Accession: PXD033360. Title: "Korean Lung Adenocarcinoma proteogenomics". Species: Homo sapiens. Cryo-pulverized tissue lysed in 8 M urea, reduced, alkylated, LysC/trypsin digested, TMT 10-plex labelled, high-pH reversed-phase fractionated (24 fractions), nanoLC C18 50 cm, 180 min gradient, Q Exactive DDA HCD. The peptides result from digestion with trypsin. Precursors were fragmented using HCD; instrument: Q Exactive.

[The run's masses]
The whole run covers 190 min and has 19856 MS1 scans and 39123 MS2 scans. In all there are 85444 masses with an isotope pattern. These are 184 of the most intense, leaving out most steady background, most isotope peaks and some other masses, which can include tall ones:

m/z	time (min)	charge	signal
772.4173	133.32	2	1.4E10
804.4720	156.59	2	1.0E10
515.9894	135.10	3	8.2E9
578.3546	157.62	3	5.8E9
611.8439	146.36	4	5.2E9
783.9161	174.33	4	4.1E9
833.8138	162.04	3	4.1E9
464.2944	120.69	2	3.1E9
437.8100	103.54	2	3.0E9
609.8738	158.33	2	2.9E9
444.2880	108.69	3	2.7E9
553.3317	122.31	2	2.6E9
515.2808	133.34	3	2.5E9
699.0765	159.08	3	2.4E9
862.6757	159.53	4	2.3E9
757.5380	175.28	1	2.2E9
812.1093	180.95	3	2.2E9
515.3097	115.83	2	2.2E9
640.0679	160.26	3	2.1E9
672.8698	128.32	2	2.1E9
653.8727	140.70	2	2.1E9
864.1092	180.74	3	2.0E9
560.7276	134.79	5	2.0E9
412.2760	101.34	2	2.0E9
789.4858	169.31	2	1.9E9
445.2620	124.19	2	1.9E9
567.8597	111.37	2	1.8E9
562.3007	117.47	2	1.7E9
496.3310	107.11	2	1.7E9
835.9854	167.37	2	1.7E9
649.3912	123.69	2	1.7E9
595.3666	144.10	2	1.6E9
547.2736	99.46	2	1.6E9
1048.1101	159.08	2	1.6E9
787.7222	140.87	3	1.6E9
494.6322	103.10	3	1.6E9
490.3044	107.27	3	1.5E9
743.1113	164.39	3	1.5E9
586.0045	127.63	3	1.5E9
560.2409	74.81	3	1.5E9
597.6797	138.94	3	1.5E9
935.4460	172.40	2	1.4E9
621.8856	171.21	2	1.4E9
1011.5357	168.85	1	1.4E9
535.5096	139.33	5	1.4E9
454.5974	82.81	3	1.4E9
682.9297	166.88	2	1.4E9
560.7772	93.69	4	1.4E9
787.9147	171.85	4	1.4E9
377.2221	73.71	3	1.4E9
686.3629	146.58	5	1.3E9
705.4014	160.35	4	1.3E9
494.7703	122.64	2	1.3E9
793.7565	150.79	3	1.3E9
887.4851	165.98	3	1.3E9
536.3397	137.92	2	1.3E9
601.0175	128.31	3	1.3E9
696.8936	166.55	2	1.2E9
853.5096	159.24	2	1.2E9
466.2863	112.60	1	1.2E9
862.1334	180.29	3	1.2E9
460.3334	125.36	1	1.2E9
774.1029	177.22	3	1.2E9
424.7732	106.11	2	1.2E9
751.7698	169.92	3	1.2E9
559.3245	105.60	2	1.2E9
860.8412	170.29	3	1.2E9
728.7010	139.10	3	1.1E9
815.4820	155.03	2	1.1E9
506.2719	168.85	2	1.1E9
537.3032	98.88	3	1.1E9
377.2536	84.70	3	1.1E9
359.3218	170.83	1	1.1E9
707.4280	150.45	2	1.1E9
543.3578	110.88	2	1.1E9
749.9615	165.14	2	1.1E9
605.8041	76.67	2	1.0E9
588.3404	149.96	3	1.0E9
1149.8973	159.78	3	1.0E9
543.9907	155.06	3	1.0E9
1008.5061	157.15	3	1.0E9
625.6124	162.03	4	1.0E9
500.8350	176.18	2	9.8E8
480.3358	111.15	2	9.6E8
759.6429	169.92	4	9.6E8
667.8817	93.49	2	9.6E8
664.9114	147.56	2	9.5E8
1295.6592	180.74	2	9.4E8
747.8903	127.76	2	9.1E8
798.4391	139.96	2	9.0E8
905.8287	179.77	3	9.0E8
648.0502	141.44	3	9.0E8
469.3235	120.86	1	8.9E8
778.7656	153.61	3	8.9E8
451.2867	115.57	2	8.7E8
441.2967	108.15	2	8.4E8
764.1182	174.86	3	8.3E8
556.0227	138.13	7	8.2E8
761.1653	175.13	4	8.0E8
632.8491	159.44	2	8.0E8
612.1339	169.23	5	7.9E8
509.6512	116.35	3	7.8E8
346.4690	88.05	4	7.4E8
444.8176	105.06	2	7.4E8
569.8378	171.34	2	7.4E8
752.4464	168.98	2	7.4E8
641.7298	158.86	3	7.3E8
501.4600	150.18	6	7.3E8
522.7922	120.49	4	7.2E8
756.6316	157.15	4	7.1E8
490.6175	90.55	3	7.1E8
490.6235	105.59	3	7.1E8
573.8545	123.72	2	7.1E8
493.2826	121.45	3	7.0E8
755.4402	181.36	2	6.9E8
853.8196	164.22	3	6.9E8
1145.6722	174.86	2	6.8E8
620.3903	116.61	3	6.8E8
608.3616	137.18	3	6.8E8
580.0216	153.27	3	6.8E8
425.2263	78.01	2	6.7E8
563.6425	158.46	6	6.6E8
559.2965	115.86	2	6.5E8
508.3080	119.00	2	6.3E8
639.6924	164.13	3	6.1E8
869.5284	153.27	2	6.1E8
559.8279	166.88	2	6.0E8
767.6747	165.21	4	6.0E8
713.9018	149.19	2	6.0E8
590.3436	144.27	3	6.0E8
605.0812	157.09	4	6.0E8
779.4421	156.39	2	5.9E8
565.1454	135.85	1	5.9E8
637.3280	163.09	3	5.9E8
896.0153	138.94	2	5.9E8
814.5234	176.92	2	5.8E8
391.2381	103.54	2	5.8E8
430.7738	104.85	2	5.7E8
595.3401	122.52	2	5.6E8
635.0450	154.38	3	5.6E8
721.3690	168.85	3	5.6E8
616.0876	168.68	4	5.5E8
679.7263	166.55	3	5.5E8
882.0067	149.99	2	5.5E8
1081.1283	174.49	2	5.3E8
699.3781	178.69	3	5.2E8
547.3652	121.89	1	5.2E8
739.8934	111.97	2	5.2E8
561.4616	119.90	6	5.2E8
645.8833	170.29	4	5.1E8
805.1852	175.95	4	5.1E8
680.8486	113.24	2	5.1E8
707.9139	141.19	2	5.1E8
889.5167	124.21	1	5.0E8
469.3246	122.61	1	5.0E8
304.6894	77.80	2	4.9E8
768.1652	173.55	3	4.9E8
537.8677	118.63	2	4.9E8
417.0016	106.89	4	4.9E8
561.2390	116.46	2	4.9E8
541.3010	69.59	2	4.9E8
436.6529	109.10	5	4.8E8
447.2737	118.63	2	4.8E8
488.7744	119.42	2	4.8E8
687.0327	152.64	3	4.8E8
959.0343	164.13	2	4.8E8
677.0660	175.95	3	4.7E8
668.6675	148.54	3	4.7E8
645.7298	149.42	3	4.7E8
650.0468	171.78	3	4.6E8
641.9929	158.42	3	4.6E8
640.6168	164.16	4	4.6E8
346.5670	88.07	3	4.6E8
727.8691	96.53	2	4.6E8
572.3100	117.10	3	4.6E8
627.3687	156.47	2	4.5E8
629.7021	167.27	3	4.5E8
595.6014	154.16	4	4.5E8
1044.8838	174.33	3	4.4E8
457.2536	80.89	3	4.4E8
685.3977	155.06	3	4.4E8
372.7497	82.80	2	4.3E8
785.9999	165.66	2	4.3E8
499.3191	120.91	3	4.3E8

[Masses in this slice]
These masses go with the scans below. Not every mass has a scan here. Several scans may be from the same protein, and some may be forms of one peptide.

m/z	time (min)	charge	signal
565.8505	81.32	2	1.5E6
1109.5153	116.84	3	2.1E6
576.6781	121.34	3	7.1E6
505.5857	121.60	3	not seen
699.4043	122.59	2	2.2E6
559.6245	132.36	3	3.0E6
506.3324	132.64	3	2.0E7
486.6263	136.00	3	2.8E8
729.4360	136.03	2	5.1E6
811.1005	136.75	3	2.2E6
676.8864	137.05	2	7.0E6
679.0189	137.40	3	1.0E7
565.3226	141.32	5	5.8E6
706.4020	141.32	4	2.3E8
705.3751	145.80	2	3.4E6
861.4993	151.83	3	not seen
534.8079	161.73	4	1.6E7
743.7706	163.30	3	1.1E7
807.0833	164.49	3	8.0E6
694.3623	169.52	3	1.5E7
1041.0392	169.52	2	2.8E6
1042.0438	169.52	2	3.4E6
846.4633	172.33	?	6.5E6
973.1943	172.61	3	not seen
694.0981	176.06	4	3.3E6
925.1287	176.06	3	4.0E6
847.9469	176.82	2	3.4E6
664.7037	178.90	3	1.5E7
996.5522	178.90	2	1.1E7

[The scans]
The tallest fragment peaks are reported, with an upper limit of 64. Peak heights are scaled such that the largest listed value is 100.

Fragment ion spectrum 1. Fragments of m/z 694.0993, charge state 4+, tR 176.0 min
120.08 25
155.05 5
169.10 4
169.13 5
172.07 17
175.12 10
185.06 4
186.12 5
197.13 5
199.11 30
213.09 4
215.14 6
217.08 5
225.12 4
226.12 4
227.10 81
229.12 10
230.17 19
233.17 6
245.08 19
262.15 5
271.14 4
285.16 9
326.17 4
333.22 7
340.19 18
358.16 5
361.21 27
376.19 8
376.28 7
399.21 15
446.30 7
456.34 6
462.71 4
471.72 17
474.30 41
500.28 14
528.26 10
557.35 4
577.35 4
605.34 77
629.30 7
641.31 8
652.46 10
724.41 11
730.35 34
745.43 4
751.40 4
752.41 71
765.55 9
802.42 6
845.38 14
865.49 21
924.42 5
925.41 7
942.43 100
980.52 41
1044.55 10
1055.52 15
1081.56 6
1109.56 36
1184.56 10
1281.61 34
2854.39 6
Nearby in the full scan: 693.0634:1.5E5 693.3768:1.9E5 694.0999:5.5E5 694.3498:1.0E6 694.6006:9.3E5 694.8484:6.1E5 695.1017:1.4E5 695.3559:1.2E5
Ions assigned:
m/z 175.12: y1 +R
m/z 262.15: y2 +S
m/z 399.21: y3 +H
m/z 528.26: y4 +E
m/z 629.30: y5 +T
m/z 730.35: y6 +T
m/z 845.38: y7 +D
m/z 942.43: y8 +P
m/z 471.72: y8²⁺
m/z 1055.52: y9 +L
m/z 1184.56: y10 +E
m/z 1281.61: y11 +P
m/z 641.31: y11²⁺
m/z 361.21: b1 +[TMT6plex]-M
m/z 474.30: b2 +I
m/z 605.34: b3 +M
m/z 752.41: b4 +F
m/z 865.49: b5 +L
m/z 980.52: b6 +D
m/z 1109.56: b7 +E
m/z 924.42: y8-H2O
m/z 925.41: y8-NH3
m/z 462.71: y8-H2O²⁺
m/z 333.22: a1
m/z 446.30: a2
m/z 577.35: a3
m/z 724.41: a4
m/z 1081.56: a7
m/z 169.13: int VP-CO
m/z 172.07: int GN
m/z 197.13: int VP
m/z 199.11: int PE-CO
m/z 213.09: int PD
m/z 217.08: int DT
m/z 227.10: int PE
m/z 229.12: int LD
m/z 245.08: int DE
m/z 271.14: int GNV
m/z 285.16: int LGN
m/z 326.17: int VPE
m/z 340.19: int PEL
m/z 358.16: int LDE
m/z 376.19: int FLD
m/z 120.08: immonium F
m/z 230.17: whole tag
Plausible peptides:
- [TMT6plex]-MIMFLDELGNVPELPDTTEHSR, secure
Protein: Ras GTPase-activating protein 1 (RASA1, P20936)

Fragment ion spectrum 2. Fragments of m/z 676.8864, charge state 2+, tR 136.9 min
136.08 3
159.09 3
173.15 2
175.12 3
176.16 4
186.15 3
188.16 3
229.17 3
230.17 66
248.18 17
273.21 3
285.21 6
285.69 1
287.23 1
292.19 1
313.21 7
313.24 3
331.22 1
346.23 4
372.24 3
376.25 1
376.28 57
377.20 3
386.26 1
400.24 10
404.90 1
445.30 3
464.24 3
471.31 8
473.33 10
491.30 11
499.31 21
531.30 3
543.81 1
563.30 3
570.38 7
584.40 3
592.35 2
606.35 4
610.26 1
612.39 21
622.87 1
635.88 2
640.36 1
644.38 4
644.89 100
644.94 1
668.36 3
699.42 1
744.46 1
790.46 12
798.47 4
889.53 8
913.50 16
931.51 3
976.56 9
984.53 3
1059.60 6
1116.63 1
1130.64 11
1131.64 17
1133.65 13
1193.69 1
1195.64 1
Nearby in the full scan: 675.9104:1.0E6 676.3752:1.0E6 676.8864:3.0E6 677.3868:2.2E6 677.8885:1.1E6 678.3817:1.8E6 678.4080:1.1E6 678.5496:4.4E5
Ions assigned:
m/z 376.28: y1 +K[TMT6plex]
m/z 491.30: y2 +D
m/z 790.46: y4 +IW
m/z 889.53: y5 +V
m/z 976.56: y6 +S
m/z 377.20: b1 +[TMT6plex]-M[Oxidation]
m/z 464.24: b2 +S
m/z 563.30: b3 +V
m/z 400.24: b2-CH4SO
m/z 499.31: b3-CH4SO
m/z 612.39: b4-CH4SO
m/z 798.47: b5-CH4SO
m/z 913.50: b6-CH4SO
m/z 644.89: precursor-CH4SO²⁺
m/z 159.09: immonium W
m/z 230.17: whole tag
Plausible peptides:
- [TMT6plex]-M[Oxidation]SVIWDK[TMT6plex], probable
Protein: Dihydropyrimidinase-related protein 3 (DPYSL3, Q14195) (or a close relative)

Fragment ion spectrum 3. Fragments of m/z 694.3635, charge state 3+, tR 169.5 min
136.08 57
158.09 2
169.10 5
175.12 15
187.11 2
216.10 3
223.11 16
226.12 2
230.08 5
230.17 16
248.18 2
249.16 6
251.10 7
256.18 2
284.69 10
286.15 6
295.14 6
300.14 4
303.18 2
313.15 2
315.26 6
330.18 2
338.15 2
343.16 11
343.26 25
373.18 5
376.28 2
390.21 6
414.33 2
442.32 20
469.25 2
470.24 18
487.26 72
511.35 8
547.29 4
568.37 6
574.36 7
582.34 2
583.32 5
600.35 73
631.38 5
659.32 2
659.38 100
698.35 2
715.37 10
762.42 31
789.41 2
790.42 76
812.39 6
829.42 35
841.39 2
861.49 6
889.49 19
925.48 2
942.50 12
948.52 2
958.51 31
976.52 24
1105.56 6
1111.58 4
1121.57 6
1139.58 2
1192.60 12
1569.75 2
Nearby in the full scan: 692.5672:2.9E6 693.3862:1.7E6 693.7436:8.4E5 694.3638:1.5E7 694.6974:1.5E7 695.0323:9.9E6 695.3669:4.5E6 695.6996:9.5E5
Ions assigned:
m/z 175.12: y1 +R
m/z 303.18: y2 +Q
m/z 390.21: y3 +S
m/z 487.26: y4 +P
m/z 600.35: y5 +L
m/z 715.37: y6 +D
m/z 829.42: y7 +N
m/z 942.50: y8 +L
m/z 1105.56: y9 +Y
m/z 1192.60: y10 +S
m/z 343.26: b1 +[TMT6plex]-L
m/z 442.32: b2 +V
m/z 659.38: b4 +C[Carbamidomethyl]G
m/z 790.42: b5 +M
m/z 889.49: b6 +V
m/z 976.52: b7 +S
m/z 1139.58: b8 +Y
m/z 158.09: y1-NH3
m/z 286.15: y2-NH3
m/z 373.18: y3-NH3
m/z 469.25: y4-H2O
m/z 470.24: y4-NH3
m/z 582.34: y5-H2O
m/z 583.32: y5-NH3
m/z 698.35: y6-NH3
m/z 812.39: y7-NH3
m/z 925.48: y8-NH3
m/z 958.51: b7-H2O
m/z 1121.57: b8-H2O
m/z 315.26: a1
m/z 414.33: a2
m/z 574.36: a3
m/z 631.38: a4
m/z 762.42: a5
m/z 861.49: a6
m/z 948.52: a7
m/z 1111.58: a8
m/z 169.10: int VS-H2O
m/z 187.11: int VS
m/z 216.10: int SQ
m/z 223.11: int SY-CO
m/z 230.08: int ND
m/z 251.10: int SY
m/z 295.14: int PSQ-H2O
m/z 313.15: int PSQ
m/z 343.16: int LND
m/z 136.08: immonium Y
m/z 230.17: whole tag
Plausible peptides:
- [TMT6plex]-LVC[Carbamidomethyl]GMVSYLNDLPSQR, secure
Protein: Peroxisomal acyl-coenzyme A oxidase 1 (ACOX1, Q15067)

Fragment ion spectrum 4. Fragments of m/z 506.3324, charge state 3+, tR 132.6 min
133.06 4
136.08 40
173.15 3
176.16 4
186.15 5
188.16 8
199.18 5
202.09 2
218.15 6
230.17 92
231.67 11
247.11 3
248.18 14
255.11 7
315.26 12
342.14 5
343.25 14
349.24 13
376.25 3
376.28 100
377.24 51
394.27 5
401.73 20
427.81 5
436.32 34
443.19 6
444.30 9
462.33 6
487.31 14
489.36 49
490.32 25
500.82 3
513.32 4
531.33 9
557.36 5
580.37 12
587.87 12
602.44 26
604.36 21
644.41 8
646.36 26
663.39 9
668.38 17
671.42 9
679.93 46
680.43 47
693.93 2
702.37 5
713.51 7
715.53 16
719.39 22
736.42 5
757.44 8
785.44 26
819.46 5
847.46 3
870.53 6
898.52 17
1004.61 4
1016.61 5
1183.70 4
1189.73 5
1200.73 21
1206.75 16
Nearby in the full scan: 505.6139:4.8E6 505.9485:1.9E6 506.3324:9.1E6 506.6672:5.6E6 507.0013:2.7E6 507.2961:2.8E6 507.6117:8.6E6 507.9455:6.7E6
Ions assigned:
m/z 376.28: y1 +K[TMT6plex]
m/z 489.36: y2 +I
m/z 602.44: y3 +L
m/z 715.53: y4 +L
m/z 436.32: y5²⁺ +R
m/z 587.87: y8²⁺ +TSD
m/z 343.25: b1 +[TMT6plex]-I
m/z 444.30: b2 +T
m/z 531.33: b3 +S
m/z 646.36: b4 +D
m/z 401.73: b5²⁺ +R
m/z 427.81: y5-NH3²⁺
m/z 513.32: b3-H2O
m/z 785.44: b5-NH3
m/z 898.52: b6-NH3
m/z 315.26: a1
m/z 230.17: whole tag
Plausible peptides:
- [TMT6plex]-ITSDRLLIK[TMT6plex], secure
Protein: Dihydropyrimidinase-related protein 3 (DPYSL3, Q14195) (or a close relative)

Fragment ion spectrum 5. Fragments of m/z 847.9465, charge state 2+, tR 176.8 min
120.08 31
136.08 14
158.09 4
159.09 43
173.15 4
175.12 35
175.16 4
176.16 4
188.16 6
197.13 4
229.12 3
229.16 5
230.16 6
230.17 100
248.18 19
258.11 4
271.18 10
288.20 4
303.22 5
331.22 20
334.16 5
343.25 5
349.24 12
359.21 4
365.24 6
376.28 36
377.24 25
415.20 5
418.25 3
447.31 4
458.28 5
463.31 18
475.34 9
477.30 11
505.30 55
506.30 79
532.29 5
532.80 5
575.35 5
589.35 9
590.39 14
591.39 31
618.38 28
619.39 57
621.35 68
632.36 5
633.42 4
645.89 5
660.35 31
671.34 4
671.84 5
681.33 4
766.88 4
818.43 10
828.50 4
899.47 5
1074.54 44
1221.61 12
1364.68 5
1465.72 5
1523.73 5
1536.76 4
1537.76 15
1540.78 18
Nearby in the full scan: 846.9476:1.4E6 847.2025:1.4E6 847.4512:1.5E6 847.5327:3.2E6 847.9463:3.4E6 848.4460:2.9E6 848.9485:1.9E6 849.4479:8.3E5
Ions assigned:
m/z 175.12: y1 +R
m/z 288.20: y2 +L
m/z 621.35: y4 +FW
m/z 1364.68: y10
m/z 331.22: b1 +[TMT6plex]-T
m/z 418.25: b2 +S
m/z 532.29: b3 +N
m/z 660.35: b4 +Q
m/z 1074.54: b7 +WLD
m/z 1221.61: b8 +F
m/z 158.09: y1-NH3
m/z 271.18: y2-NH3
m/z 303.22: a1
m/z 632.36: a4
m/z 415.20: int WLD
m/z 120.08: immonium F
m/z 159.09: immonium W
m/z 230.17: whole tag
Plausible peptides:
- [TMT6plex]-TSNQWLDFWLR, secure
Protein: DNA polymerase subunit gamma-2 (POLG2, Q9UHN1)

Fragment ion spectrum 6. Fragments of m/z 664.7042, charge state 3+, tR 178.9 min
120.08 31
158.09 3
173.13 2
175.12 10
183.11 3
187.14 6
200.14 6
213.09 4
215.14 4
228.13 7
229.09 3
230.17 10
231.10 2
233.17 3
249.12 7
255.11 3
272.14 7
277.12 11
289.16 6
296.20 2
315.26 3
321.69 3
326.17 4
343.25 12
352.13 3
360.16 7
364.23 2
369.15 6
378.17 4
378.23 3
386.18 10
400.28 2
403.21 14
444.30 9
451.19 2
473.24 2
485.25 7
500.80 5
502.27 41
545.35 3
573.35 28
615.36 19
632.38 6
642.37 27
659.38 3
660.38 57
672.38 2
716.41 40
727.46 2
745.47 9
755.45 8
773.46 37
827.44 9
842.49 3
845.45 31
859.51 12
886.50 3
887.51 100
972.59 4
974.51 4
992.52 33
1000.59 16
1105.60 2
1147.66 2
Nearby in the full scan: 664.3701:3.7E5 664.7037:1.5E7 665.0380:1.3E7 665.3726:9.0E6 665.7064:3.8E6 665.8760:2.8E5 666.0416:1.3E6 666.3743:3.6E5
Ions assigned:
m/z 175.12: y1 +R
m/z 289.16: y2 +N
m/z 403.21: y3 +N
m/z 502.27: y4 +V
m/z 615.36: y5 +I
m/z 716.41: y6 +T
m/z 845.45: y7 +E
m/z 992.52: y8 +F
m/z 1105.60: y9 +I
m/z 343.25: b1 +[TMT6plex]-L
m/z 444.30: b2 +T
m/z 573.35: b3 +E
m/z 660.38: b4 +S
m/z 773.46: b5 +L
m/z 887.51: b6 +N
m/z 1000.59: b7 +I
m/z 1147.66: b8 +F
m/z 158.09: y1-NH3
m/z 272.14: y2-NH3
m/z 386.18: y3-NH3
m/z 485.25: y4-NH3
m/z 827.44: y7-H2O
m/z 974.51: y8-H2O
m/z 642.37: b4-H2O
m/z 755.45: b5-H2O
m/z 315.26: a1
m/z 545.35: a3
m/z 632.38: a4
m/z 745.47: a5
m/z 859.51: a6
m/z 972.59: a7
m/z 187.14: int TI-CO
m/z 200.14: int LN-CO
m/z 213.09: int TE-H2O
m/z 215.14: int TI
m/z 228.13: int LN
m/z 229.09: int NN
m/z 231.10: int TE
m/z 249.12: int FE-CO
m/z 277.12: int FE
m/z 360.16: int FET-H2O
m/z 378.17: int FET
m/z 120.08: immonium F
m/z 230.17: whole tag
Plausible peptides:
- [TMT6plex]-LTESLNIFETIVNNR, secure
Protein: Guanine nucleotide-binding protein subunit alpha-13 (GNA13, Q14344)

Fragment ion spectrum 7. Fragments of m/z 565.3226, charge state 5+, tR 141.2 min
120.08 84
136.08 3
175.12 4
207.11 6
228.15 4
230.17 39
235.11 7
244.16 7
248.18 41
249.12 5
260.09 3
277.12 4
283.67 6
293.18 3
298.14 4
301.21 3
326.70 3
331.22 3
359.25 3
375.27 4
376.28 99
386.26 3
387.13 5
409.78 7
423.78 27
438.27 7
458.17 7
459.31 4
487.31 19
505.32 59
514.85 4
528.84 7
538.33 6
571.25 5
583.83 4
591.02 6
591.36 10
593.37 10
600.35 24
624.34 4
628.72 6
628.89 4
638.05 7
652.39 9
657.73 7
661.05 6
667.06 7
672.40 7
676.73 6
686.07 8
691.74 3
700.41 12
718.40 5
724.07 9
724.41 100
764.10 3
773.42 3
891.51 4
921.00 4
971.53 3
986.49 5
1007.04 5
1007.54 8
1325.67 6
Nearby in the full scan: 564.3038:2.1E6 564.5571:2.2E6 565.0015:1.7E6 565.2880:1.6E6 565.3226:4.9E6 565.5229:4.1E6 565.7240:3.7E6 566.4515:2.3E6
Ions assigned:
m/z 376.28: y1 +K[TMT6plex]
m/z 505.32: y2 +E
m/z 652.39: y3 +F
m/z 326.70: y3²⁺
m/z 331.22: b1 +[TMT6plex]-T
m/z 423.78: b4²⁺ +TGK[TMT6plex]
m/z 528.84: b6²⁺ +PI
m/z 593.37: b7²⁺ +E
m/z 628.89: b8²⁺ +A
m/z 672.40: b9²⁺ +S
m/z 538.33: b11³⁺ +IR
m/z 600.35: b13³⁺ +GE
m/z 638.05: b14³⁺ +L
m/z 667.06: b15³⁺ +S
m/z 686.07: b16³⁺ +G
m/z 724.41: b17³⁺ +D
m/z 773.42: b18³⁺ +F
m/z 359.25: y1-NH3
m/z 487.31: y2-H2O
m/z 244.16: y2-H2O²⁺
m/z 891.51: b13-NH3²⁺
m/z 249.12: int FE-CO
m/z 260.09: int SGD
m/z 277.12: int FE
m/z 120.08: immonium F
m/z 230.17: whole tag
Plausible peptides:
- [TMT6plex]-TTGK[TMT6plex]PIEASIRGELSGDFEK[TMT6plex], secure
Protein: Annexin A6 (ANXA6, P08133)

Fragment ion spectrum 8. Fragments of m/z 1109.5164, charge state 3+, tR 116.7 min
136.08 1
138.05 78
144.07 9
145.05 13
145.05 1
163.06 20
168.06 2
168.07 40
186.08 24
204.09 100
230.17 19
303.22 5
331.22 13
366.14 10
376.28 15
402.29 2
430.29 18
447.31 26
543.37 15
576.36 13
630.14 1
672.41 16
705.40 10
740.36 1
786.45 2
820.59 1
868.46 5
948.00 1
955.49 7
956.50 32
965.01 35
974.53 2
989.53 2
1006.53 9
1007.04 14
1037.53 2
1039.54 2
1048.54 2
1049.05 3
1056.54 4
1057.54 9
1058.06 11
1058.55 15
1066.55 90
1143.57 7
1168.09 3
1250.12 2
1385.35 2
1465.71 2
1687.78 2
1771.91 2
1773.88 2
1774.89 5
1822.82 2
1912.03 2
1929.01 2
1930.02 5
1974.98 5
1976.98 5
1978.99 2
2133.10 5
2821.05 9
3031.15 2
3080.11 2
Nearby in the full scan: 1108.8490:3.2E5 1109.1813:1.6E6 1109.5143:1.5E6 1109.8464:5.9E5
Ions assigned: -
Plausible peptides: unknown

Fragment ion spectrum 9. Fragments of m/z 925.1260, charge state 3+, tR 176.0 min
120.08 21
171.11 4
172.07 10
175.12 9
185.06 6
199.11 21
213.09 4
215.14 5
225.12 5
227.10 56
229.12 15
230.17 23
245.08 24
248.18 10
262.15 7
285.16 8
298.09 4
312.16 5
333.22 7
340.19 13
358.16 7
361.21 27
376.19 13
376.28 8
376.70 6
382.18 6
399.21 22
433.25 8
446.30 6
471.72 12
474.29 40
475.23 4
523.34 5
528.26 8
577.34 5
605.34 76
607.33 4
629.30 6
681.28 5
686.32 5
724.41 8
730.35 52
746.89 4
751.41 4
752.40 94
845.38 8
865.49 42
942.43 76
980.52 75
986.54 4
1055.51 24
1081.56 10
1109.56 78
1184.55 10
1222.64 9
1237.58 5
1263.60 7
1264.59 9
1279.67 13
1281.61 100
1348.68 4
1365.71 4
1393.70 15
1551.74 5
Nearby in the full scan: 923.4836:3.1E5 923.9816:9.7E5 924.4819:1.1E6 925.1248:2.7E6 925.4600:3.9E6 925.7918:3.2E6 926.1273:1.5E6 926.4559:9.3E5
Same neutral mass as scan 1, at another charge and at about the same time. The peaks in common include that scan's y5, y6, y7, y8, y8²⁺, y9, y10 and y11.
Ions assigned:
m/z 175.12: y1 +R
m/z 262.15: y2 +S
m/z 399.21: y3 +H
m/z 528.26: y4 +E
m/z 629.30: y5 +T
m/z 730.35: y6 +T
m/z 845.38: y7 +D
m/z 942.43: y8 +P
m/z 471.72: y8²⁺
m/z 1055.51: y9 +L
m/z 1184.55: y10 +E
m/z 1281.61: y11 +P
m/z 1551.74: y14 +GNV
m/z 361.21: b1 +[TMT6plex]-M
m/z 474.29: b2 +I
m/z 605.34: b3 +M
m/z 752.40: b4 +F
m/z 865.49: b5 +L
m/z 980.52: b6 +D
m/z 1109.56: b7 +E
m/z 1222.64: b8 +L
m/z 1279.67: b9 +G
m/z 1393.70: b10 +N
m/z 382.18: y3-NH3
m/z 1263.60: y11-H2O
m/z 1264.59: y11-NH3
m/z 333.22: a1
m/z 446.30: a2
m/z 577.34: a3
m/z 724.41: a4
m/z 1081.56: a7
m/z 1365.71: a10
m/z 171.11: int LG
m/z 172.07: int GN
m/z 199.11: int PE-CO
m/z 213.09: int PD
m/z 227.10: int PE
m/z 229.12: int LD
m/z 245.08: int DE
m/z 285.16: int LGN
m/z 340.19: int PEL
m/z 358.16: int LDE
m/z 376.19: int FLD
m/z 681.28: int PDTTEH
m/z 120.08: immonium F
m/z 230.17: whole tag
Plausible peptides:
- [TMT6plex]-MIMFLDELGNVPELPDTTEHSR, secure
Protein: Ras GTPase-activating protein 1 (RASA1, P20936)

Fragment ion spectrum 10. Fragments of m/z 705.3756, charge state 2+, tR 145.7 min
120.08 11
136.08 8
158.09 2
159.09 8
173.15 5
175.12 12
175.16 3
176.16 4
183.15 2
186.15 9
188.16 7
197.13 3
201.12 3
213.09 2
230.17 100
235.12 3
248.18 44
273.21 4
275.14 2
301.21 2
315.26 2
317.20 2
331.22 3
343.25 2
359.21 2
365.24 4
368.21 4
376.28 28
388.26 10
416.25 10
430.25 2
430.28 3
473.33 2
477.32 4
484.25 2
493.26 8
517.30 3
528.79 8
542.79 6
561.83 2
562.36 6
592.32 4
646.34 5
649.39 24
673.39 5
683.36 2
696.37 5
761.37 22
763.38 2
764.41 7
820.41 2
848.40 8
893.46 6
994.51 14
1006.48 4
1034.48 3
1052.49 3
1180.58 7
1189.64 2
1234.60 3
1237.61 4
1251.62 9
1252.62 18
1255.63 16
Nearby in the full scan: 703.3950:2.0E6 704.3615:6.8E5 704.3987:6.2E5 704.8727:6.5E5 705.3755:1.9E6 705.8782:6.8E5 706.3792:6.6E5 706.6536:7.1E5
Ions assigned:
m/z 376.28: y1 +K[TMT6plex]
m/z 562.36: y2 +W
m/z 649.39: y3 +S
m/z 764.41: y4 +D
m/z 893.46: y5 +E
m/z 994.51: y6 +T
m/z 416.25: b1 +[TMT6plex]-W
m/z 517.30: b2 +T
m/z 646.34: b3 +E
m/z 761.37: b4 +D
m/z 848.40: b5 +S
m/z 1034.48: b6 +W
m/z 388.26: a1
m/z 820.41: a5
m/z 1006.48: a6
m/z 696.37: precursor-H2O²⁺
m/z 159.09: immonium W
m/z 230.17: whole tag
Plausible peptides:
- [TMT6plex]-WTEDSWK[TMT6plex], secure
Protein: Poly(A)-specific ribonuclease PARN (PARN, O95453)

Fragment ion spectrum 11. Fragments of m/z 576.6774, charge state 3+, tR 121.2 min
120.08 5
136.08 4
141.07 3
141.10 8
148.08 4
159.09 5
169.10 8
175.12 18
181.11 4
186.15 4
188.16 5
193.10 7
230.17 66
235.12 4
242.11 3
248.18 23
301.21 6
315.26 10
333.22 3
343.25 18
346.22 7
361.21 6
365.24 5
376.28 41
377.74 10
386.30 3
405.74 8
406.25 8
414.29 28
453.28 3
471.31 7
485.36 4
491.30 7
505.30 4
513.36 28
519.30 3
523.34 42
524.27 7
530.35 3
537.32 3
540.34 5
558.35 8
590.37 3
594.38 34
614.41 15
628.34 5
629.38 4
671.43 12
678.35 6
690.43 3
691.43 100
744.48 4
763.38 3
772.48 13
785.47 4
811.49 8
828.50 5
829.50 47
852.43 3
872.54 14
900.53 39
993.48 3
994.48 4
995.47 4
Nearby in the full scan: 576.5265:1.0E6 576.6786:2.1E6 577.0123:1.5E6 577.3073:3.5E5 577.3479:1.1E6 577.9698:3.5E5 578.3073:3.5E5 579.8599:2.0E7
Ions assigned:
m/z 376.28: y1 +K[TMT6plex]
m/z 523.34: y2 +F
m/z 594.38: y3 +A
m/z 691.43: y4 +P
m/z 346.22: y4²⁺
m/z 828.50: y5 +H
m/z 343.25: b1 +[TMT6plex]-I
m/z 414.29: b2 +A
m/z 513.36: b3 +V
m/z 614.41: b4 +T
m/z 671.43: b5 +G
m/z 772.48: b6 +T
m/z 829.50: b7 +G
m/z 900.53: b8 +A
m/z 519.30: b9²⁺ +H
m/z 811.49: b7-H2O
m/z 315.26: a1
m/z 386.30: a2
m/z 485.36: a3
m/z 744.48: a6
m/z 872.54: a8
m/z 141.10: int PA-CO
m/z 169.10: int PA
m/z 235.12: int HP
m/z 120.08: immonium F
m/z 230.17: whole tag
Plausible peptides:
- [TMT6plex]-IAVTGTGAHPAFK[TMT6plex], secure
Protein: Glutathione peroxidase 7 (GPX7, Q96SL4)

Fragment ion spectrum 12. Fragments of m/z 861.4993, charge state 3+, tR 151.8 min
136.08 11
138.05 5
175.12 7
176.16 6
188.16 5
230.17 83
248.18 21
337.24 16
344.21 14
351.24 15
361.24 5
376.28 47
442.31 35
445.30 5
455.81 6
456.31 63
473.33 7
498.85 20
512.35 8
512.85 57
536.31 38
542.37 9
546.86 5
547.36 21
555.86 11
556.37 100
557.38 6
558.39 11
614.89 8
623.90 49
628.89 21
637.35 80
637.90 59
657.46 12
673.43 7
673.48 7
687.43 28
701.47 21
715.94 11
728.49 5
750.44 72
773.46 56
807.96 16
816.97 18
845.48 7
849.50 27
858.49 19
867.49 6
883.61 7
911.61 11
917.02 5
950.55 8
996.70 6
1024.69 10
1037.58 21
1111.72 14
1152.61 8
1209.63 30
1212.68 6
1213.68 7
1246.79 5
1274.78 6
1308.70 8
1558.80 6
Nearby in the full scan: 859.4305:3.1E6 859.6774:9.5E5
Ions assigned:
m/z 376.28: y1 +K[TMT6plex]
m/z 536.31: y2 +C[Carbamidomethyl]
m/z 637.35: y3 +T
m/z 750.44: y4 +L
m/z 849.50: y5 +V
m/z 950.55: y6 +T
m/z 1037.58: y7 +S
m/z 1152.61: y8 +D
m/z 1209.63: y9 +G
m/z 1308.70: y10 +V
m/z 1558.80: y12 +SY
m/z 344.21: b1 +[TMT6plex]-N
m/z 701.47: b2 +K[TMT6plex]
m/z 351.24: b2²⁺
m/z 911.61: b4 +PL
m/z 456.31: b4²⁺
m/z 1024.69: b5 +I
m/z 512.85: b5²⁺
m/z 1111.72: b6 +S
m/z 556.37: b6²⁺
m/z 1274.78: b7 +Y
m/z 637.90: b7²⁺
m/z 687.43: b8²⁺ +V
m/z 715.94: b9²⁺ +G
m/z 773.46: b10²⁺ +D
m/z 816.97: b11²⁺ +S
m/z 867.49: b12²⁺ +T
m/z 917.02: b13²⁺ +V
m/z 547.36: b6-H2O²⁺
m/z 628.89: b7-H2O²⁺
m/z 807.96: b11-H2O²⁺
m/z 858.49: b12-H2O²⁺
m/z 673.48: a2
m/z 883.61: a4
m/z 996.70: a5
m/z 1246.79: a7
m/z 136.08: immonium Y
m/z 230.17: whole tag
Plausible peptides:
- [TMT6plex]-NK[TMT6plex]PLISYVGDSTVLTC[Carbamidomethyl]K[TMT6plex], secure
Protein: Embigin (EMB, Q6PCB8)

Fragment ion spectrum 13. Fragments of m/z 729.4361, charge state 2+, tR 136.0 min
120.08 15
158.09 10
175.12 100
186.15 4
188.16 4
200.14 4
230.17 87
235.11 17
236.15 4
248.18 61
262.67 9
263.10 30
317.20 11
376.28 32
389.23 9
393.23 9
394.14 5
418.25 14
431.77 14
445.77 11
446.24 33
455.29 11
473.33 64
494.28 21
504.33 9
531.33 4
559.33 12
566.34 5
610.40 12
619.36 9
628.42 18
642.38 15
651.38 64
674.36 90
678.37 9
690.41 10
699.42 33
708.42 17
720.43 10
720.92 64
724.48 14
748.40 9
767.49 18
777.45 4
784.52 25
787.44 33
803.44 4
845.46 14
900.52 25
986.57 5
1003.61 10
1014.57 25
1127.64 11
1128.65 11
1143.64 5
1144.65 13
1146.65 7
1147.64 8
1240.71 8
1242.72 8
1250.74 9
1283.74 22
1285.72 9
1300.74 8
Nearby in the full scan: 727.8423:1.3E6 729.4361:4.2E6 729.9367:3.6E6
Ions assigned:
m/z 175.12: y1 +R
m/z 784.52: y6
m/z 317.20: b1 +[TMT6plex]-S
m/z 446.24: b2 +E
m/z 559.33: b3 +I
m/z 674.36: b4 +D
m/z 787.44: b5 +L
m/z 900.52: b6 +L
m/z 1014.57: b7 +N
m/z 1127.64: b8 +I
m/z 642.38: b9²⁺ +R
m/z 158.09: y1-NH3
m/z 767.49: y6-NH3
m/z 418.25: a2
m/z 531.33: a3
m/z 986.57: a7
m/z 720.43: precursor-H2O²⁺
m/z 720.92: precursor-NH3²⁺
m/z 455.29: int IDLL
m/z 230.17: whole tag
m/z 1128.65: b8+i
Plausible peptides:
- [TMT6plex]-SEIDLLNIRR, secure
Protein: Annexin A6 (ANXA6, P08133)

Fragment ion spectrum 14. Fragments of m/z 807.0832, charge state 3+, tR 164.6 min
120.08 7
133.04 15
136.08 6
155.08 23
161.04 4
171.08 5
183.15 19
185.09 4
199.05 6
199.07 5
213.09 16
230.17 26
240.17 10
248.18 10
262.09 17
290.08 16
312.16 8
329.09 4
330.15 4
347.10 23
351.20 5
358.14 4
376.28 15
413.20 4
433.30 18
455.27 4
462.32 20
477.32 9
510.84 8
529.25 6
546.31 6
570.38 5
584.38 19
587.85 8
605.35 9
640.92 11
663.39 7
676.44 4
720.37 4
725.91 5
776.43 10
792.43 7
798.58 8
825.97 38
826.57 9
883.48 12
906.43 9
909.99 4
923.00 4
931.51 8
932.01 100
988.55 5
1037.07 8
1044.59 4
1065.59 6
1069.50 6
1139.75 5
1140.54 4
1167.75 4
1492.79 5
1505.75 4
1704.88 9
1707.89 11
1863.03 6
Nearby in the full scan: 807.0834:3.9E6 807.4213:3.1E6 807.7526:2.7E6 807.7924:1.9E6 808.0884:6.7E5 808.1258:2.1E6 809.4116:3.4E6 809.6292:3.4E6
Ions assigned:
m/z 376.28: y1 +K[TMT6plex]
m/z 477.32: y2 +T
m/z 663.39: y4 +GE
m/z 792.43: y5 +E
m/z 587.85: y8²⁺ +LLR
m/z 725.91: y10²⁺ +FE
m/z 776.43: y11²⁺ +T
m/z 825.97: y12²⁺ +V
m/z 883.48: y13²⁺ +D
m/z 932.01: y14²⁺ +P
m/z 988.55: y15²⁺ +I
m/z 1037.07: y16²⁺ +P
m/z 1065.59: y17²⁺ +G
m/z 290.08: b2 +C[Carbamidomethyl]E
m/z 347.10: b3 +G
m/z 931.51: y6-NH3
m/z 1044.59: y7-NH3
m/z 923.00: y14-H2O²⁺
m/z 329.09: b3-H2O
m/z 133.04: a1
m/z 262.09: a2
m/z 155.08: int GP
m/z 185.09: int PD-CO
m/z 213.09: int PD
m/z 312.16: int PDV
m/z 413.20: int PDVT
m/z 120.08: immonium F
m/z 230.17: whole tag
Plausible peptides:
- C[Carbamidomethyl]EGPIPDVTFELLREGETK[TMT6plex], secure
Protein: Alpha-1B-glycoprotein (A1BG, P04217)

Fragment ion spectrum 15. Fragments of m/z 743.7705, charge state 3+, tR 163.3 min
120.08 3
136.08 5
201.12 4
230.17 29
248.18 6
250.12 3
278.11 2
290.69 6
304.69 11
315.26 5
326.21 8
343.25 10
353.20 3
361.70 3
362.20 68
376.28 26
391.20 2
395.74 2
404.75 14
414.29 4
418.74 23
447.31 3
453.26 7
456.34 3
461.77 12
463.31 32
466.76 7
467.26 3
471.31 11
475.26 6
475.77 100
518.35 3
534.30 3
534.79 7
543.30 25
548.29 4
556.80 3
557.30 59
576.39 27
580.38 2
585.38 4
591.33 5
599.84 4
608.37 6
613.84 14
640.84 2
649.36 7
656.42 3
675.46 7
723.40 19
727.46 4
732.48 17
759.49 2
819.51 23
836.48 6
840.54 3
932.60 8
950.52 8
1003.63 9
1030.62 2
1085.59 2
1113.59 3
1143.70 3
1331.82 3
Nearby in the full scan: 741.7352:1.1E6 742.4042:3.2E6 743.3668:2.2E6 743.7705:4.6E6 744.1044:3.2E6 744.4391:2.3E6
Ions assigned:
m/z 376.28: y1 +K[TMT6plex]
m/z 463.31: y2 +S
m/z 576.39: y3 +L
m/z 675.46: y4 +V
m/z 732.48: y5 +G
m/z 819.51: y6 +S
m/z 932.60: y7 +L
m/z 1003.63: y8 +A
m/z 343.25: b1 +[TMT6plex]-L
m/z 414.29: b2 +A
m/z 471.31: b3 +G
m/z 608.37: b4 +H
m/z 304.69: b4²⁺
m/z 723.40: b5 +D
m/z 362.20: b5²⁺
m/z 836.48: b6 +I
m/z 418.74: b6²⁺
m/z 950.52: b7 +N
m/z 475.77: b7²⁺
m/z 1113.59: b8 +Y
m/z 557.30: b8²⁺
m/z 613.84: b9²⁺ +L
m/z 649.36: b10²⁺ +A
m/z 353.20: b5-H2O²⁺
m/z 466.76: b7-H2O²⁺
m/z 467.26: b7-NH3²⁺
m/z 548.29: b8-H2O²⁺
m/z 640.84: b10-NH3²⁺
m/z 315.26: a1
m/z 580.38: a4
m/z 1085.59: a8
m/z 201.12: int LS
m/z 250.12: int NY-CO
m/z 278.11: int NY
m/z 391.20: int INY
m/z 136.08: immonium Y
m/z 230.17: whole tag
Plausible peptides:
- [TMT6plex]-LAGHDINYLALSGVLSK[TMT6plex], secure
Protein: Alpha-methylacyl-CoA racemase (AMACR, Q9UHK6)

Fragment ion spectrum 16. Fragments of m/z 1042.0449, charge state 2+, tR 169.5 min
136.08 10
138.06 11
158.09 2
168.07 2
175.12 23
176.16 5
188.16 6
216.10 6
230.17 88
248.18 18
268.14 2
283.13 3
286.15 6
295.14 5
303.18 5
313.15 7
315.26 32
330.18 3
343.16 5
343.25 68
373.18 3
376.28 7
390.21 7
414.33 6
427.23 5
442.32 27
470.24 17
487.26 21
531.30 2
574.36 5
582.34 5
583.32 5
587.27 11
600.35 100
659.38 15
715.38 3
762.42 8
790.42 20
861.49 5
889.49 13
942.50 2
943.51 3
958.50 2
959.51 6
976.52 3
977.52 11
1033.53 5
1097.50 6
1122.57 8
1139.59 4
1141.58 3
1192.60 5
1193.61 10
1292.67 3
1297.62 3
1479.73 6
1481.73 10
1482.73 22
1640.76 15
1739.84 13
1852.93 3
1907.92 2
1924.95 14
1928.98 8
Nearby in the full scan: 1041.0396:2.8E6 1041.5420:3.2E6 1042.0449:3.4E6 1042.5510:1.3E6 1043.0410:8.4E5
Ions assigned:
m/z 175.12: y1 +R
m/z 303.18: y2 +Q
m/z 390.21: y3 +S
m/z 487.26: y4 +P
m/z 600.35: y5 +L
m/z 715.38: y6 +D
m/z 942.50: y8 +LN
m/z 1192.60: y10 +SY
m/z 1479.73: y13 +GMV
m/z 343.25: b1 +[TMT6plex]-L
m/z 442.32: b2 +V
m/z 659.38: b4 +C[Carbamidomethyl]G
m/z 790.42: b5 +M
m/z 889.49: b6 +V
m/z 976.52: b7 +S
m/z 1139.59: b8 +Y
m/z 1481.73: b11 +LND
m/z 158.09: y1-NH3
m/z 286.15: y2-NH3
m/z 373.18: y3-NH3
m/z 470.24: y4-NH3
m/z 582.34: y5-H2O
m/z 583.32: y5-NH3
m/z 958.50: b7-H2O
m/z 315.26: a1
m/z 414.33: a2
m/z 574.36: a3
m/z 762.42: a5
m/z 861.49: a6
m/z 216.10: int SQ
m/z 295.14: int PSQ-H2O
m/z 313.15: int PSQ
m/z 343.16: int LND
m/z 136.08: immonium Y
m/z 230.17: whole tag
m/z 943.51: y8+i
m/z 959.51: b7-H2O+i
m/z 977.52: b7+i
m/z 1193.61: y10+i
m/z 1482.73: b11+i
Plausible peptides:
- [TMT6plex]-LVC[Carbamidomethyl]GMVSYLNDLPSQR picked at isotope +2, secure
Protein: Peroxisomal acyl-coenzyme A oxidase 1 (ACOX1, Q15067)

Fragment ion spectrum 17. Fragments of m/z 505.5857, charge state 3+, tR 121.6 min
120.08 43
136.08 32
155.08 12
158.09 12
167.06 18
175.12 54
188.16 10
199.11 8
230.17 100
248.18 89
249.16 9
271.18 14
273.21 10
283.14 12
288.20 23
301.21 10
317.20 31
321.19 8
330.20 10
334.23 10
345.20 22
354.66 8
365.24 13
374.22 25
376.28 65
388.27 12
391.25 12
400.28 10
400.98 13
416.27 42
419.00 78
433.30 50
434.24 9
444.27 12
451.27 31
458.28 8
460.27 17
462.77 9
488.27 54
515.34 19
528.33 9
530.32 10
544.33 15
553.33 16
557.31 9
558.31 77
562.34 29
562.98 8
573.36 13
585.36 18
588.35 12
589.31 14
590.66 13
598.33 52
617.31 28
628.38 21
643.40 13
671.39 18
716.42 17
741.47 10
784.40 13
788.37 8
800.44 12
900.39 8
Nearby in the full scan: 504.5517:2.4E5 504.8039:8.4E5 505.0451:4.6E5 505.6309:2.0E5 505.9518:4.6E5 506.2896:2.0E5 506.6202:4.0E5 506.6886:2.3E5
Ions assigned:
m/z 175.12: y1 +R
m/z 288.20: y2 +L
m/z 451.27: y3 +Y
m/z 598.33: y4 +F
m/z 784.40: y6 +GE
m/z 317.20: b1 +[TMT6plex]-S
m/z 374.22: b2 +G
m/z 488.27: b3 +N
m/z 617.31: b4 +E
m/z 788.37: b6 +NG
m/z 158.09: y1-NH3
m/z 271.18: y2-NH3
m/z 434.24: y3-NH3
m/z 900.39: b7-NH3
m/z 460.27: a3
m/z 589.31: a4
m/z 120.08: immonium F
m/z 136.08: immonium Y
m/z 230.17: whole tag
Plausible peptides:
- [TMT6plex]-SGNENGEFYLR, secure
Protein: EGF-containing fibulin-like extracellular matrix protein 1 (EFEMP1, Q12805)

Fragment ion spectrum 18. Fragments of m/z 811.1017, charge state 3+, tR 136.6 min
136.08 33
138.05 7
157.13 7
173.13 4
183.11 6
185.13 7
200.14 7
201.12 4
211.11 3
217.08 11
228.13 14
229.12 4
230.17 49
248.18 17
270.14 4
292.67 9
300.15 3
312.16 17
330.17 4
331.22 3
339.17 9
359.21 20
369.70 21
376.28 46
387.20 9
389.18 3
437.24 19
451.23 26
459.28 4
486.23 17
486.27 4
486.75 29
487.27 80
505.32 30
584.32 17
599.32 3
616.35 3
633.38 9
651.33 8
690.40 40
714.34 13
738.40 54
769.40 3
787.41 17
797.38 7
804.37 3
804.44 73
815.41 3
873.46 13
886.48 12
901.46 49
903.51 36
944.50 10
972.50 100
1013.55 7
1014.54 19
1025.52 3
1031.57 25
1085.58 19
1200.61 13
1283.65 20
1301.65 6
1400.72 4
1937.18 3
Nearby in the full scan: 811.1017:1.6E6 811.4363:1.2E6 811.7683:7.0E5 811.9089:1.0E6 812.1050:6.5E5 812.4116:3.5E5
Ions assigned:
m/z 376.28: y1 +K[TMT6plex]
m/z 505.32: y2 +E
m/z 633.38: y3 +Q
m/z 690.40: y4 +G
m/z 804.44: y5 +N
m/z 903.51: y6 +V
m/z 1031.57: y7 +Q
m/z 616.35: y9²⁺ +TV
m/z 359.21: b1 +[TMT6plex]-E
m/z 487.27: b2 +Q
m/z 584.32: b3 +P
m/z 738.40: b5 +PG
m/z 901.46: b6 +Y
m/z 972.50: b7 +A
m/z 1085.58: b8 +I
m/z 1200.61: b9 +D
m/z 1301.65: b10 +T
m/z 1400.72: b11 +V
m/z 787.41: y5-NH3
m/z 886.48: y6-NH3
m/z 1013.55: y7-H2O
m/z 1014.54: y7-NH3
m/z 1283.65: b10-H2O
m/z 331.22: a1
m/z 459.28: a2
m/z 873.46: a6
m/z 944.50: a7
m/z 157.13: int AI-CO
m/z 173.13: int TV-CO
m/z 183.11: int TV-H2O
m/z 185.13: int AI
m/z 200.14: int VQ-CO
m/z 201.12: int TV
m/z 217.08: int DT
m/z 228.13: int VQ
m/z 229.12: int ID
m/z 300.15: int AID
m/z 312.16: int IDT-H2O
m/z 330.17: int IDT
m/z 389.18: int PGYA
m/z 486.23: int PPGYA
m/z 599.32: int PPGYAI
m/z 136.08: immonium Y
m/z 230.17: whole tag
Plausible peptides:
- [TMT6plex]-EQPPGYAIDTVQVNGQEK[TMT6plex], secure
Protein: Mitochondrial Rho GTPase 2 (RHOT2, Q8IXI1)

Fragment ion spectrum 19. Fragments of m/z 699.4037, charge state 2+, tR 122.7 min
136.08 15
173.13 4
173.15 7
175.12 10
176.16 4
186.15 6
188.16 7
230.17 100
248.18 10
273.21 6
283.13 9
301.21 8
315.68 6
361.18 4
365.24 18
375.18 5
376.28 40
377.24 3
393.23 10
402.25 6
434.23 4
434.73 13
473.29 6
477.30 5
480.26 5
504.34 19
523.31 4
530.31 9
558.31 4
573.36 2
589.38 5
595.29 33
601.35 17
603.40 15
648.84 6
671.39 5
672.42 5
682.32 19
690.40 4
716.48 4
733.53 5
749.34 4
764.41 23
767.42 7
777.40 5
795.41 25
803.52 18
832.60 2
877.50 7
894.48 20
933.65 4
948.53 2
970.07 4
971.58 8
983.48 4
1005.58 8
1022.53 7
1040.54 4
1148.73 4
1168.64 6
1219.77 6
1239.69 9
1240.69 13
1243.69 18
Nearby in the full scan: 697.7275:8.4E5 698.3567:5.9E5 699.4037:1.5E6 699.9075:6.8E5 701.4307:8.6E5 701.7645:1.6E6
Ions assigned:
m/z 376.28: y1 +K[TMT6plex]
m/z 504.34: y2 +Q
m/z 603.40: y3 +V
m/z 716.48: y4 +L
m/z 803.52: y5 +S
m/z 1005.58: y7 +SD
m/z 393.23: b1 +[TMT6plex]-Y
m/z 480.26: b2 +S
m/z 595.29: b3 +D
m/z 682.32: b4 +S
m/z 795.41: b5 +L
m/z 894.48: b6 +V
m/z 1022.53: b7 +Q
m/z 777.40: b5-H2O
m/z 365.24: a1
m/z 767.42: a5
m/z 690.40: precursor-H2O²⁺
m/z 136.08: immonium Y
m/z 230.17: whole tag
Plausible peptides:
- [TMT6plex]-YSDSLVQK[TMT6plex], secure
Protein: DNA mismatch repair protein Msh6 (MSH6, P52701)

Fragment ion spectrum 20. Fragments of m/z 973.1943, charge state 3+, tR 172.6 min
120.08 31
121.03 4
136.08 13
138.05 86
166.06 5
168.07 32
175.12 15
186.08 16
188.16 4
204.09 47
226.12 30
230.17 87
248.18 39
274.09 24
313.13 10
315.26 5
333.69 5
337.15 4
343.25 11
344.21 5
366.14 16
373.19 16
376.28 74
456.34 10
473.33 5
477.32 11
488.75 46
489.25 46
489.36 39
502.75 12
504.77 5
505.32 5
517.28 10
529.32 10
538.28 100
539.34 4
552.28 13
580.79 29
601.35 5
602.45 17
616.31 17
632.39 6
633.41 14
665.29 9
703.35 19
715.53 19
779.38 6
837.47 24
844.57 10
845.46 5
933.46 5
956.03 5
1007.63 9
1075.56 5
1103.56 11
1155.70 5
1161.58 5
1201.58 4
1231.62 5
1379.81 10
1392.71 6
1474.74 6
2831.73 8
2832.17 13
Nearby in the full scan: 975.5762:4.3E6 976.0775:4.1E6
Ions assigned:
m/z 376.28: y1 +K[TMT6plex]
m/z 489.36: y2 +I
m/z 602.45: y3 +L
m/z 715.53: y4 +L
m/z 844.57: y5 +E
m/z 1007.63: y6 +Y
m/z 1379.81: y9 +PQF
m/z 517.28: b3 +[TMT6plex]-TAD
m/z 703.35: b5 +GE
m/z 1103.56: b9-CH4SO
m/z 1231.62: b11-CH4SO
m/z 373.19: int PQF
m/z 665.29: int PQFYE
m/z 120.08: immonium F
m/z 136.08: immonium Y
m/z 230.17: whole tag
Plausible peptides:
- [TMT6plex]-TADGEFM[Oxidation]AVGAIEPQFYELLIK[TMT6plex] picked at isotope +1, probable
Protein: Alpha-methylacyl-CoA racemase (AMACR, Q9UHK6)

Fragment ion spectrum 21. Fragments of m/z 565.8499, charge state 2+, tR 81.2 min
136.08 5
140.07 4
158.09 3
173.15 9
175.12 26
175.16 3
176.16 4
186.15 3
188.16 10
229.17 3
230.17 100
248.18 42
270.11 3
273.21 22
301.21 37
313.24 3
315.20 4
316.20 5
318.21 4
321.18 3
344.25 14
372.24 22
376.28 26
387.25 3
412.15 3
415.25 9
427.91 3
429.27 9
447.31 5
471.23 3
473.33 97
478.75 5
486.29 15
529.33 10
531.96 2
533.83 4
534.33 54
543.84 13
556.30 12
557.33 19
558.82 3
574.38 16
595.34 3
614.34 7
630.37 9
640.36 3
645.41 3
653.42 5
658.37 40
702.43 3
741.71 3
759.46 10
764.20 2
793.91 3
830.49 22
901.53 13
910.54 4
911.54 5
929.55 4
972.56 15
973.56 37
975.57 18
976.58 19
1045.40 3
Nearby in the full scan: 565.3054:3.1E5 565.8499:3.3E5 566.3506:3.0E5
Ions assigned:
m/z 376.28: y1 +K[TMT6plex]
m/z 473.33: y2 +P
m/z 574.38: y3 +T
m/z 645.41: y4 +A
m/z 702.43: y5 +G
m/z 759.46: y6 +G
m/z 830.49: y7 +A
m/z 301.21: b1 +[TMT6plex]-A
m/z 372.24: b2 +A
m/z 429.27: b3 +G
m/z 486.29: b4 +G
m/z 557.33: b5 +A
m/z 658.37: b6 +T
m/z 640.36: b6-H2O
m/z 273.21: a1
m/z 344.25: a2
m/z 529.33: a5
m/z 630.37: a6
m/z 230.17: whole tag
Plausible peptides:
- [TMT6plex]-AAGGATPK[TMT6plex], secure
Protein: Histone H1.2 (H1-2, P16403)

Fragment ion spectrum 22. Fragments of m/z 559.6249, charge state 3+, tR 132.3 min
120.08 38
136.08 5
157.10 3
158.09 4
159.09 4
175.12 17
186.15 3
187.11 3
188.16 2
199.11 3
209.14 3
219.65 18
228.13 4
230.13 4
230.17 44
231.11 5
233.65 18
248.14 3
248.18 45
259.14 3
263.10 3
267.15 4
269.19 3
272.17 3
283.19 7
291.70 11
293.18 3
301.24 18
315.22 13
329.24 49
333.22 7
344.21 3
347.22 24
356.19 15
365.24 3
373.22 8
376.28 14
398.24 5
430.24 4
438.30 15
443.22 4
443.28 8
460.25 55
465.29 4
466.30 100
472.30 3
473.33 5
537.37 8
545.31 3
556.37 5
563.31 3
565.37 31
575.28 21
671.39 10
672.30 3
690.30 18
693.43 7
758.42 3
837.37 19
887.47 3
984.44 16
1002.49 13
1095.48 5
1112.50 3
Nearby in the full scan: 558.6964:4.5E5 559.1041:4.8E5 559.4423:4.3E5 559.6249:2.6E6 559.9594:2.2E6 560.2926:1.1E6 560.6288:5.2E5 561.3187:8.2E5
Ions assigned:
m/z 175.12: y1 +R
m/z 373.22: y3 +PT
m/z 460.25: y4 +S
m/z 575.28: y5 +D
m/z 690.30: y6 +D
m/z 837.37: y7 +F
m/z 984.44: y8 +F
m/z 1112.50: y9 +Q
m/z 329.24: b1 +[TMT6plex]-V
m/z 466.30: b2 +H
m/z 233.65: b2²⁺
m/z 565.37: b3 +V
m/z 283.19: b3²⁺
m/z 693.43: b4 +Q
m/z 347.22: b4²⁺
m/z 158.09: y1-NH3
m/z 259.14: y2-NH3
m/z 356.19: y3-NH3
m/z 443.22: y4-NH3
m/z 672.30: y6-H2O
m/z 1095.48: y9-NH3
m/z 301.24: a1
m/z 438.30: a2
m/z 537.37: a3
m/z 199.11: int PT
m/z 228.13: int VQ
m/z 263.10: int FD
m/z 120.08: immonium F
m/z 230.17: whole tag
Plausible peptides:
- [TMT6plex]-VHVQFFDDSPTR, secure
Protein: DNA mismatch repair protein Msh6 (MSH6, P52701)

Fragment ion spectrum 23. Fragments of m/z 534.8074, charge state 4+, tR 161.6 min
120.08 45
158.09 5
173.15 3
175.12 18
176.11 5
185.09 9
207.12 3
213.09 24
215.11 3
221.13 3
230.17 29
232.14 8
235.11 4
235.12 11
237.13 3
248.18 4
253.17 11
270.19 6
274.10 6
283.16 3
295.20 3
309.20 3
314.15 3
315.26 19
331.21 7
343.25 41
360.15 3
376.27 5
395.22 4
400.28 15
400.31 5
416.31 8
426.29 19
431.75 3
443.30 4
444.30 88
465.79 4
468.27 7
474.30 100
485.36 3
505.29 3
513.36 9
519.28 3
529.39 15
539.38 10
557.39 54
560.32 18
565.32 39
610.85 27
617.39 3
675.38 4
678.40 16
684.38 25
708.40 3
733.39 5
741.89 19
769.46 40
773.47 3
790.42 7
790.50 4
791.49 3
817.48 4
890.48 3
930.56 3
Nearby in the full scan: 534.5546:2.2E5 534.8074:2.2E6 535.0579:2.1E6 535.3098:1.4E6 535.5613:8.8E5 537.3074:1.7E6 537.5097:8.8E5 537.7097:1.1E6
Ions assigned:
m/z 175.12: y1 +R
m/z 232.14: y2 +G
m/z 331.21: y3 +V
m/z 468.27: y4 +H
m/z 565.32: y5 +P
m/z 283.16: y5²⁺
m/z 678.40: y6 +I
m/z 474.30: y8²⁺ +LR
m/z 560.32: y10²⁺ +GD
m/z 610.85: y11²⁺ +T
m/z 684.38: y12²⁺ +F
m/z 741.89: y13²⁺ +D
m/z 790.42: y14²⁺ +P
m/z 343.25: b1 +[TMT6plex]-I
m/z 444.30: b2 +T
m/z 557.39: b3 +L
m/z 769.46: b5 +PD
m/z 158.09: y1-NH3
m/z 215.11: y2-NH3
m/z 817.48: y7-NH3
m/z 930.56: y8-NH3
m/z 465.79: y8-NH3²⁺
m/z 675.38: y12-H2O²⁺
m/z 733.39: y13-NH3²⁺
m/z 426.29: b2-H2O
m/z 539.38: b3-H2O
m/z 315.26: a1
m/z 416.31: a2
m/z 529.39: a3
m/z 185.09: int PD-CO
m/z 207.12: int PH-CO
m/z 213.09: int PD
m/z 235.12: int PH
m/z 237.13: int HV
m/z 270.19: int LR
m/z 274.10: int TGD
m/z 360.15: int PDF
m/z 120.08: immonium F
m/z 230.17: whole tag
Plausible peptides:
- [TMT6plex]-ITLPDFTGDLRIPHVGR, secure
Protein: Lipopolysaccharide-binding protein (LBP, P18428)

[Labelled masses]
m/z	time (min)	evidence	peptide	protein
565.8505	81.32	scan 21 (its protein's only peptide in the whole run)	[TMT6plex]-AAGGATPK[TMT6plex]	H1-2 (rests on one peptide)
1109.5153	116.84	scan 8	no label	-
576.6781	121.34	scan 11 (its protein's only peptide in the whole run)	[TMT6plex]-IAVTGTGAHPAFK[TMT6plex]	GPX7 (rests on one peptide)
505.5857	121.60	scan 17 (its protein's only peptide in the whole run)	[TMT6plex]-SGNENGEFYLR	EFEMP1 (rests on one peptide)
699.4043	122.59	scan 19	[TMT6plex]-YSDSLVQK[TMT6plex]	MSH6
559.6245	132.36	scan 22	[TMT6plex]-VHVQFFDDSPTR	MSH6
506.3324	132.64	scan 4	[TMT6plex]-ITSDRLLIK[TMT6plex]	DPYSL3 (or a close relative)
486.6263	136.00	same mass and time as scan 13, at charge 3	[TMT6plex]-SEIDLLNIRR	ANXA6
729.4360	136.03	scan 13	[TMT6plex]-SEIDLLNIRR	ANXA6
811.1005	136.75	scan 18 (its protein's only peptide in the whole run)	[TMT6plex]-EQPPGYAIDTVQVNGQEK[TMT6plex]	RHOT2 (rests on one peptide)
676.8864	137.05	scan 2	[TMT6plex]-M[Oxidation]SVIWDK[TMT6plex]	DPYSL3 (or a close relative)
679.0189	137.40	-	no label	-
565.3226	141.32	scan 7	[TMT6plex]-TTGK[TMT6plex]PIEASIRGELSGDFEK[TMT6plex]	ANXA6
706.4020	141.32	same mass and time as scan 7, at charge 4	[TMT6plex]-TTGK[TMT6plex]PIEASIRGELSGDFEK[TMT6plex]	ANXA6
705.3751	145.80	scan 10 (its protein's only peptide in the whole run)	[TMT6plex]-WTEDSWK[TMT6plex]	PARN (rests on one peptide)
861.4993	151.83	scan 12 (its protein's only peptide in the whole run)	[TMT6plex]-NK[TMT6plex]PLISYVGDSTVLTC[Carbamidomethyl]K[TMT6plex]	EMB (rests on one peptide)
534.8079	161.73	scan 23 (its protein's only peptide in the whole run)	[TMT6plex]-ITLPDFTGDLRIPHVGR	LBP (rests on one peptide)
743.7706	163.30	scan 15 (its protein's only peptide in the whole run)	[TMT6plex]-LAGHDINYLALSGVLSK[TMT6plex]	AMACR (rests on one peptide)
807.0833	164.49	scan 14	C[Carbamidomethyl]EGPIPDVTFELLREGETK[TMT6plex]	A1BG
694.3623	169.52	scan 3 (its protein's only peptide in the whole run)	[TMT6plex]-LVC[Carbamidomethyl]GMVSYLNDLPSQR	ACOX1 (rests on one peptide)
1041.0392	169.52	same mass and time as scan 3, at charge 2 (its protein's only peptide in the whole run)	[TMT6plex]-LVC[Carbamidomethyl]GMVSYLNDLPSQR	ACOX1 (rests on one peptide)
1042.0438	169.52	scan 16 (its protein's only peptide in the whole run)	[TMT6plex]-LVC[Carbamidomethyl]GMVSYLNDLPSQR picked at isotope +2	ACOX1 (rests on one peptide)
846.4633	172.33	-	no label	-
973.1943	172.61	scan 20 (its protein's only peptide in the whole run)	[TMT6plex]-TADGEFM[Oxidation]AVGAIEPQFYELLIK[TMT6plex] picked at isotope +1	AMACR (rests on one peptide)
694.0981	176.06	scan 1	[TMT6plex]-MIMFLDELGNVPELPDTTEHSR	RASA1
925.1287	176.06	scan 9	[TMT6plex]-MIMFLDELGNVPELPDTTEHSR	RASA1
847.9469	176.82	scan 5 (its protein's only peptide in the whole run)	[TMT6plex]-TSNQWLDFWLR	POLG2 (rests on one peptide)
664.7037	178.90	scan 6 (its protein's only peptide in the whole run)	[TMT6plex]-LTESLNIFETIVNNR	GNA13 (rests on one peptide)
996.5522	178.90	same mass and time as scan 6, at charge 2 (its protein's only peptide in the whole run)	[TMT6plex]-LTESLNIFETIVNNR	GNA13 (rests on one peptide)

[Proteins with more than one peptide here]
- Scans 2 and 4: 2 peptides of Dihydropyrimidinase-related protein 3 (DPYSL3, Q14195). These scans cover residues 12-20 and 362-368 of its 570 residues. Each could also come from a close relative.
- Scans 7 and 13: 2 peptides of Annexin A6 (ANXA6, P08133). These scans cover residues 221-240 and 630-639 of its 673 residues.
- Scans 15 and 20: 2 peptides of Alpha-methylacyl-CoA racemase (AMACR, Q9UHK6). These scans cover residues 119-135 and 225-246 of its 382 residues.
- Scans 19 and 22: 2 peptides of DNA mismatch repair protein Msh6 (MSH6, P52701). These scans cover residues 129-140 and 469-476 of its 1360 residues.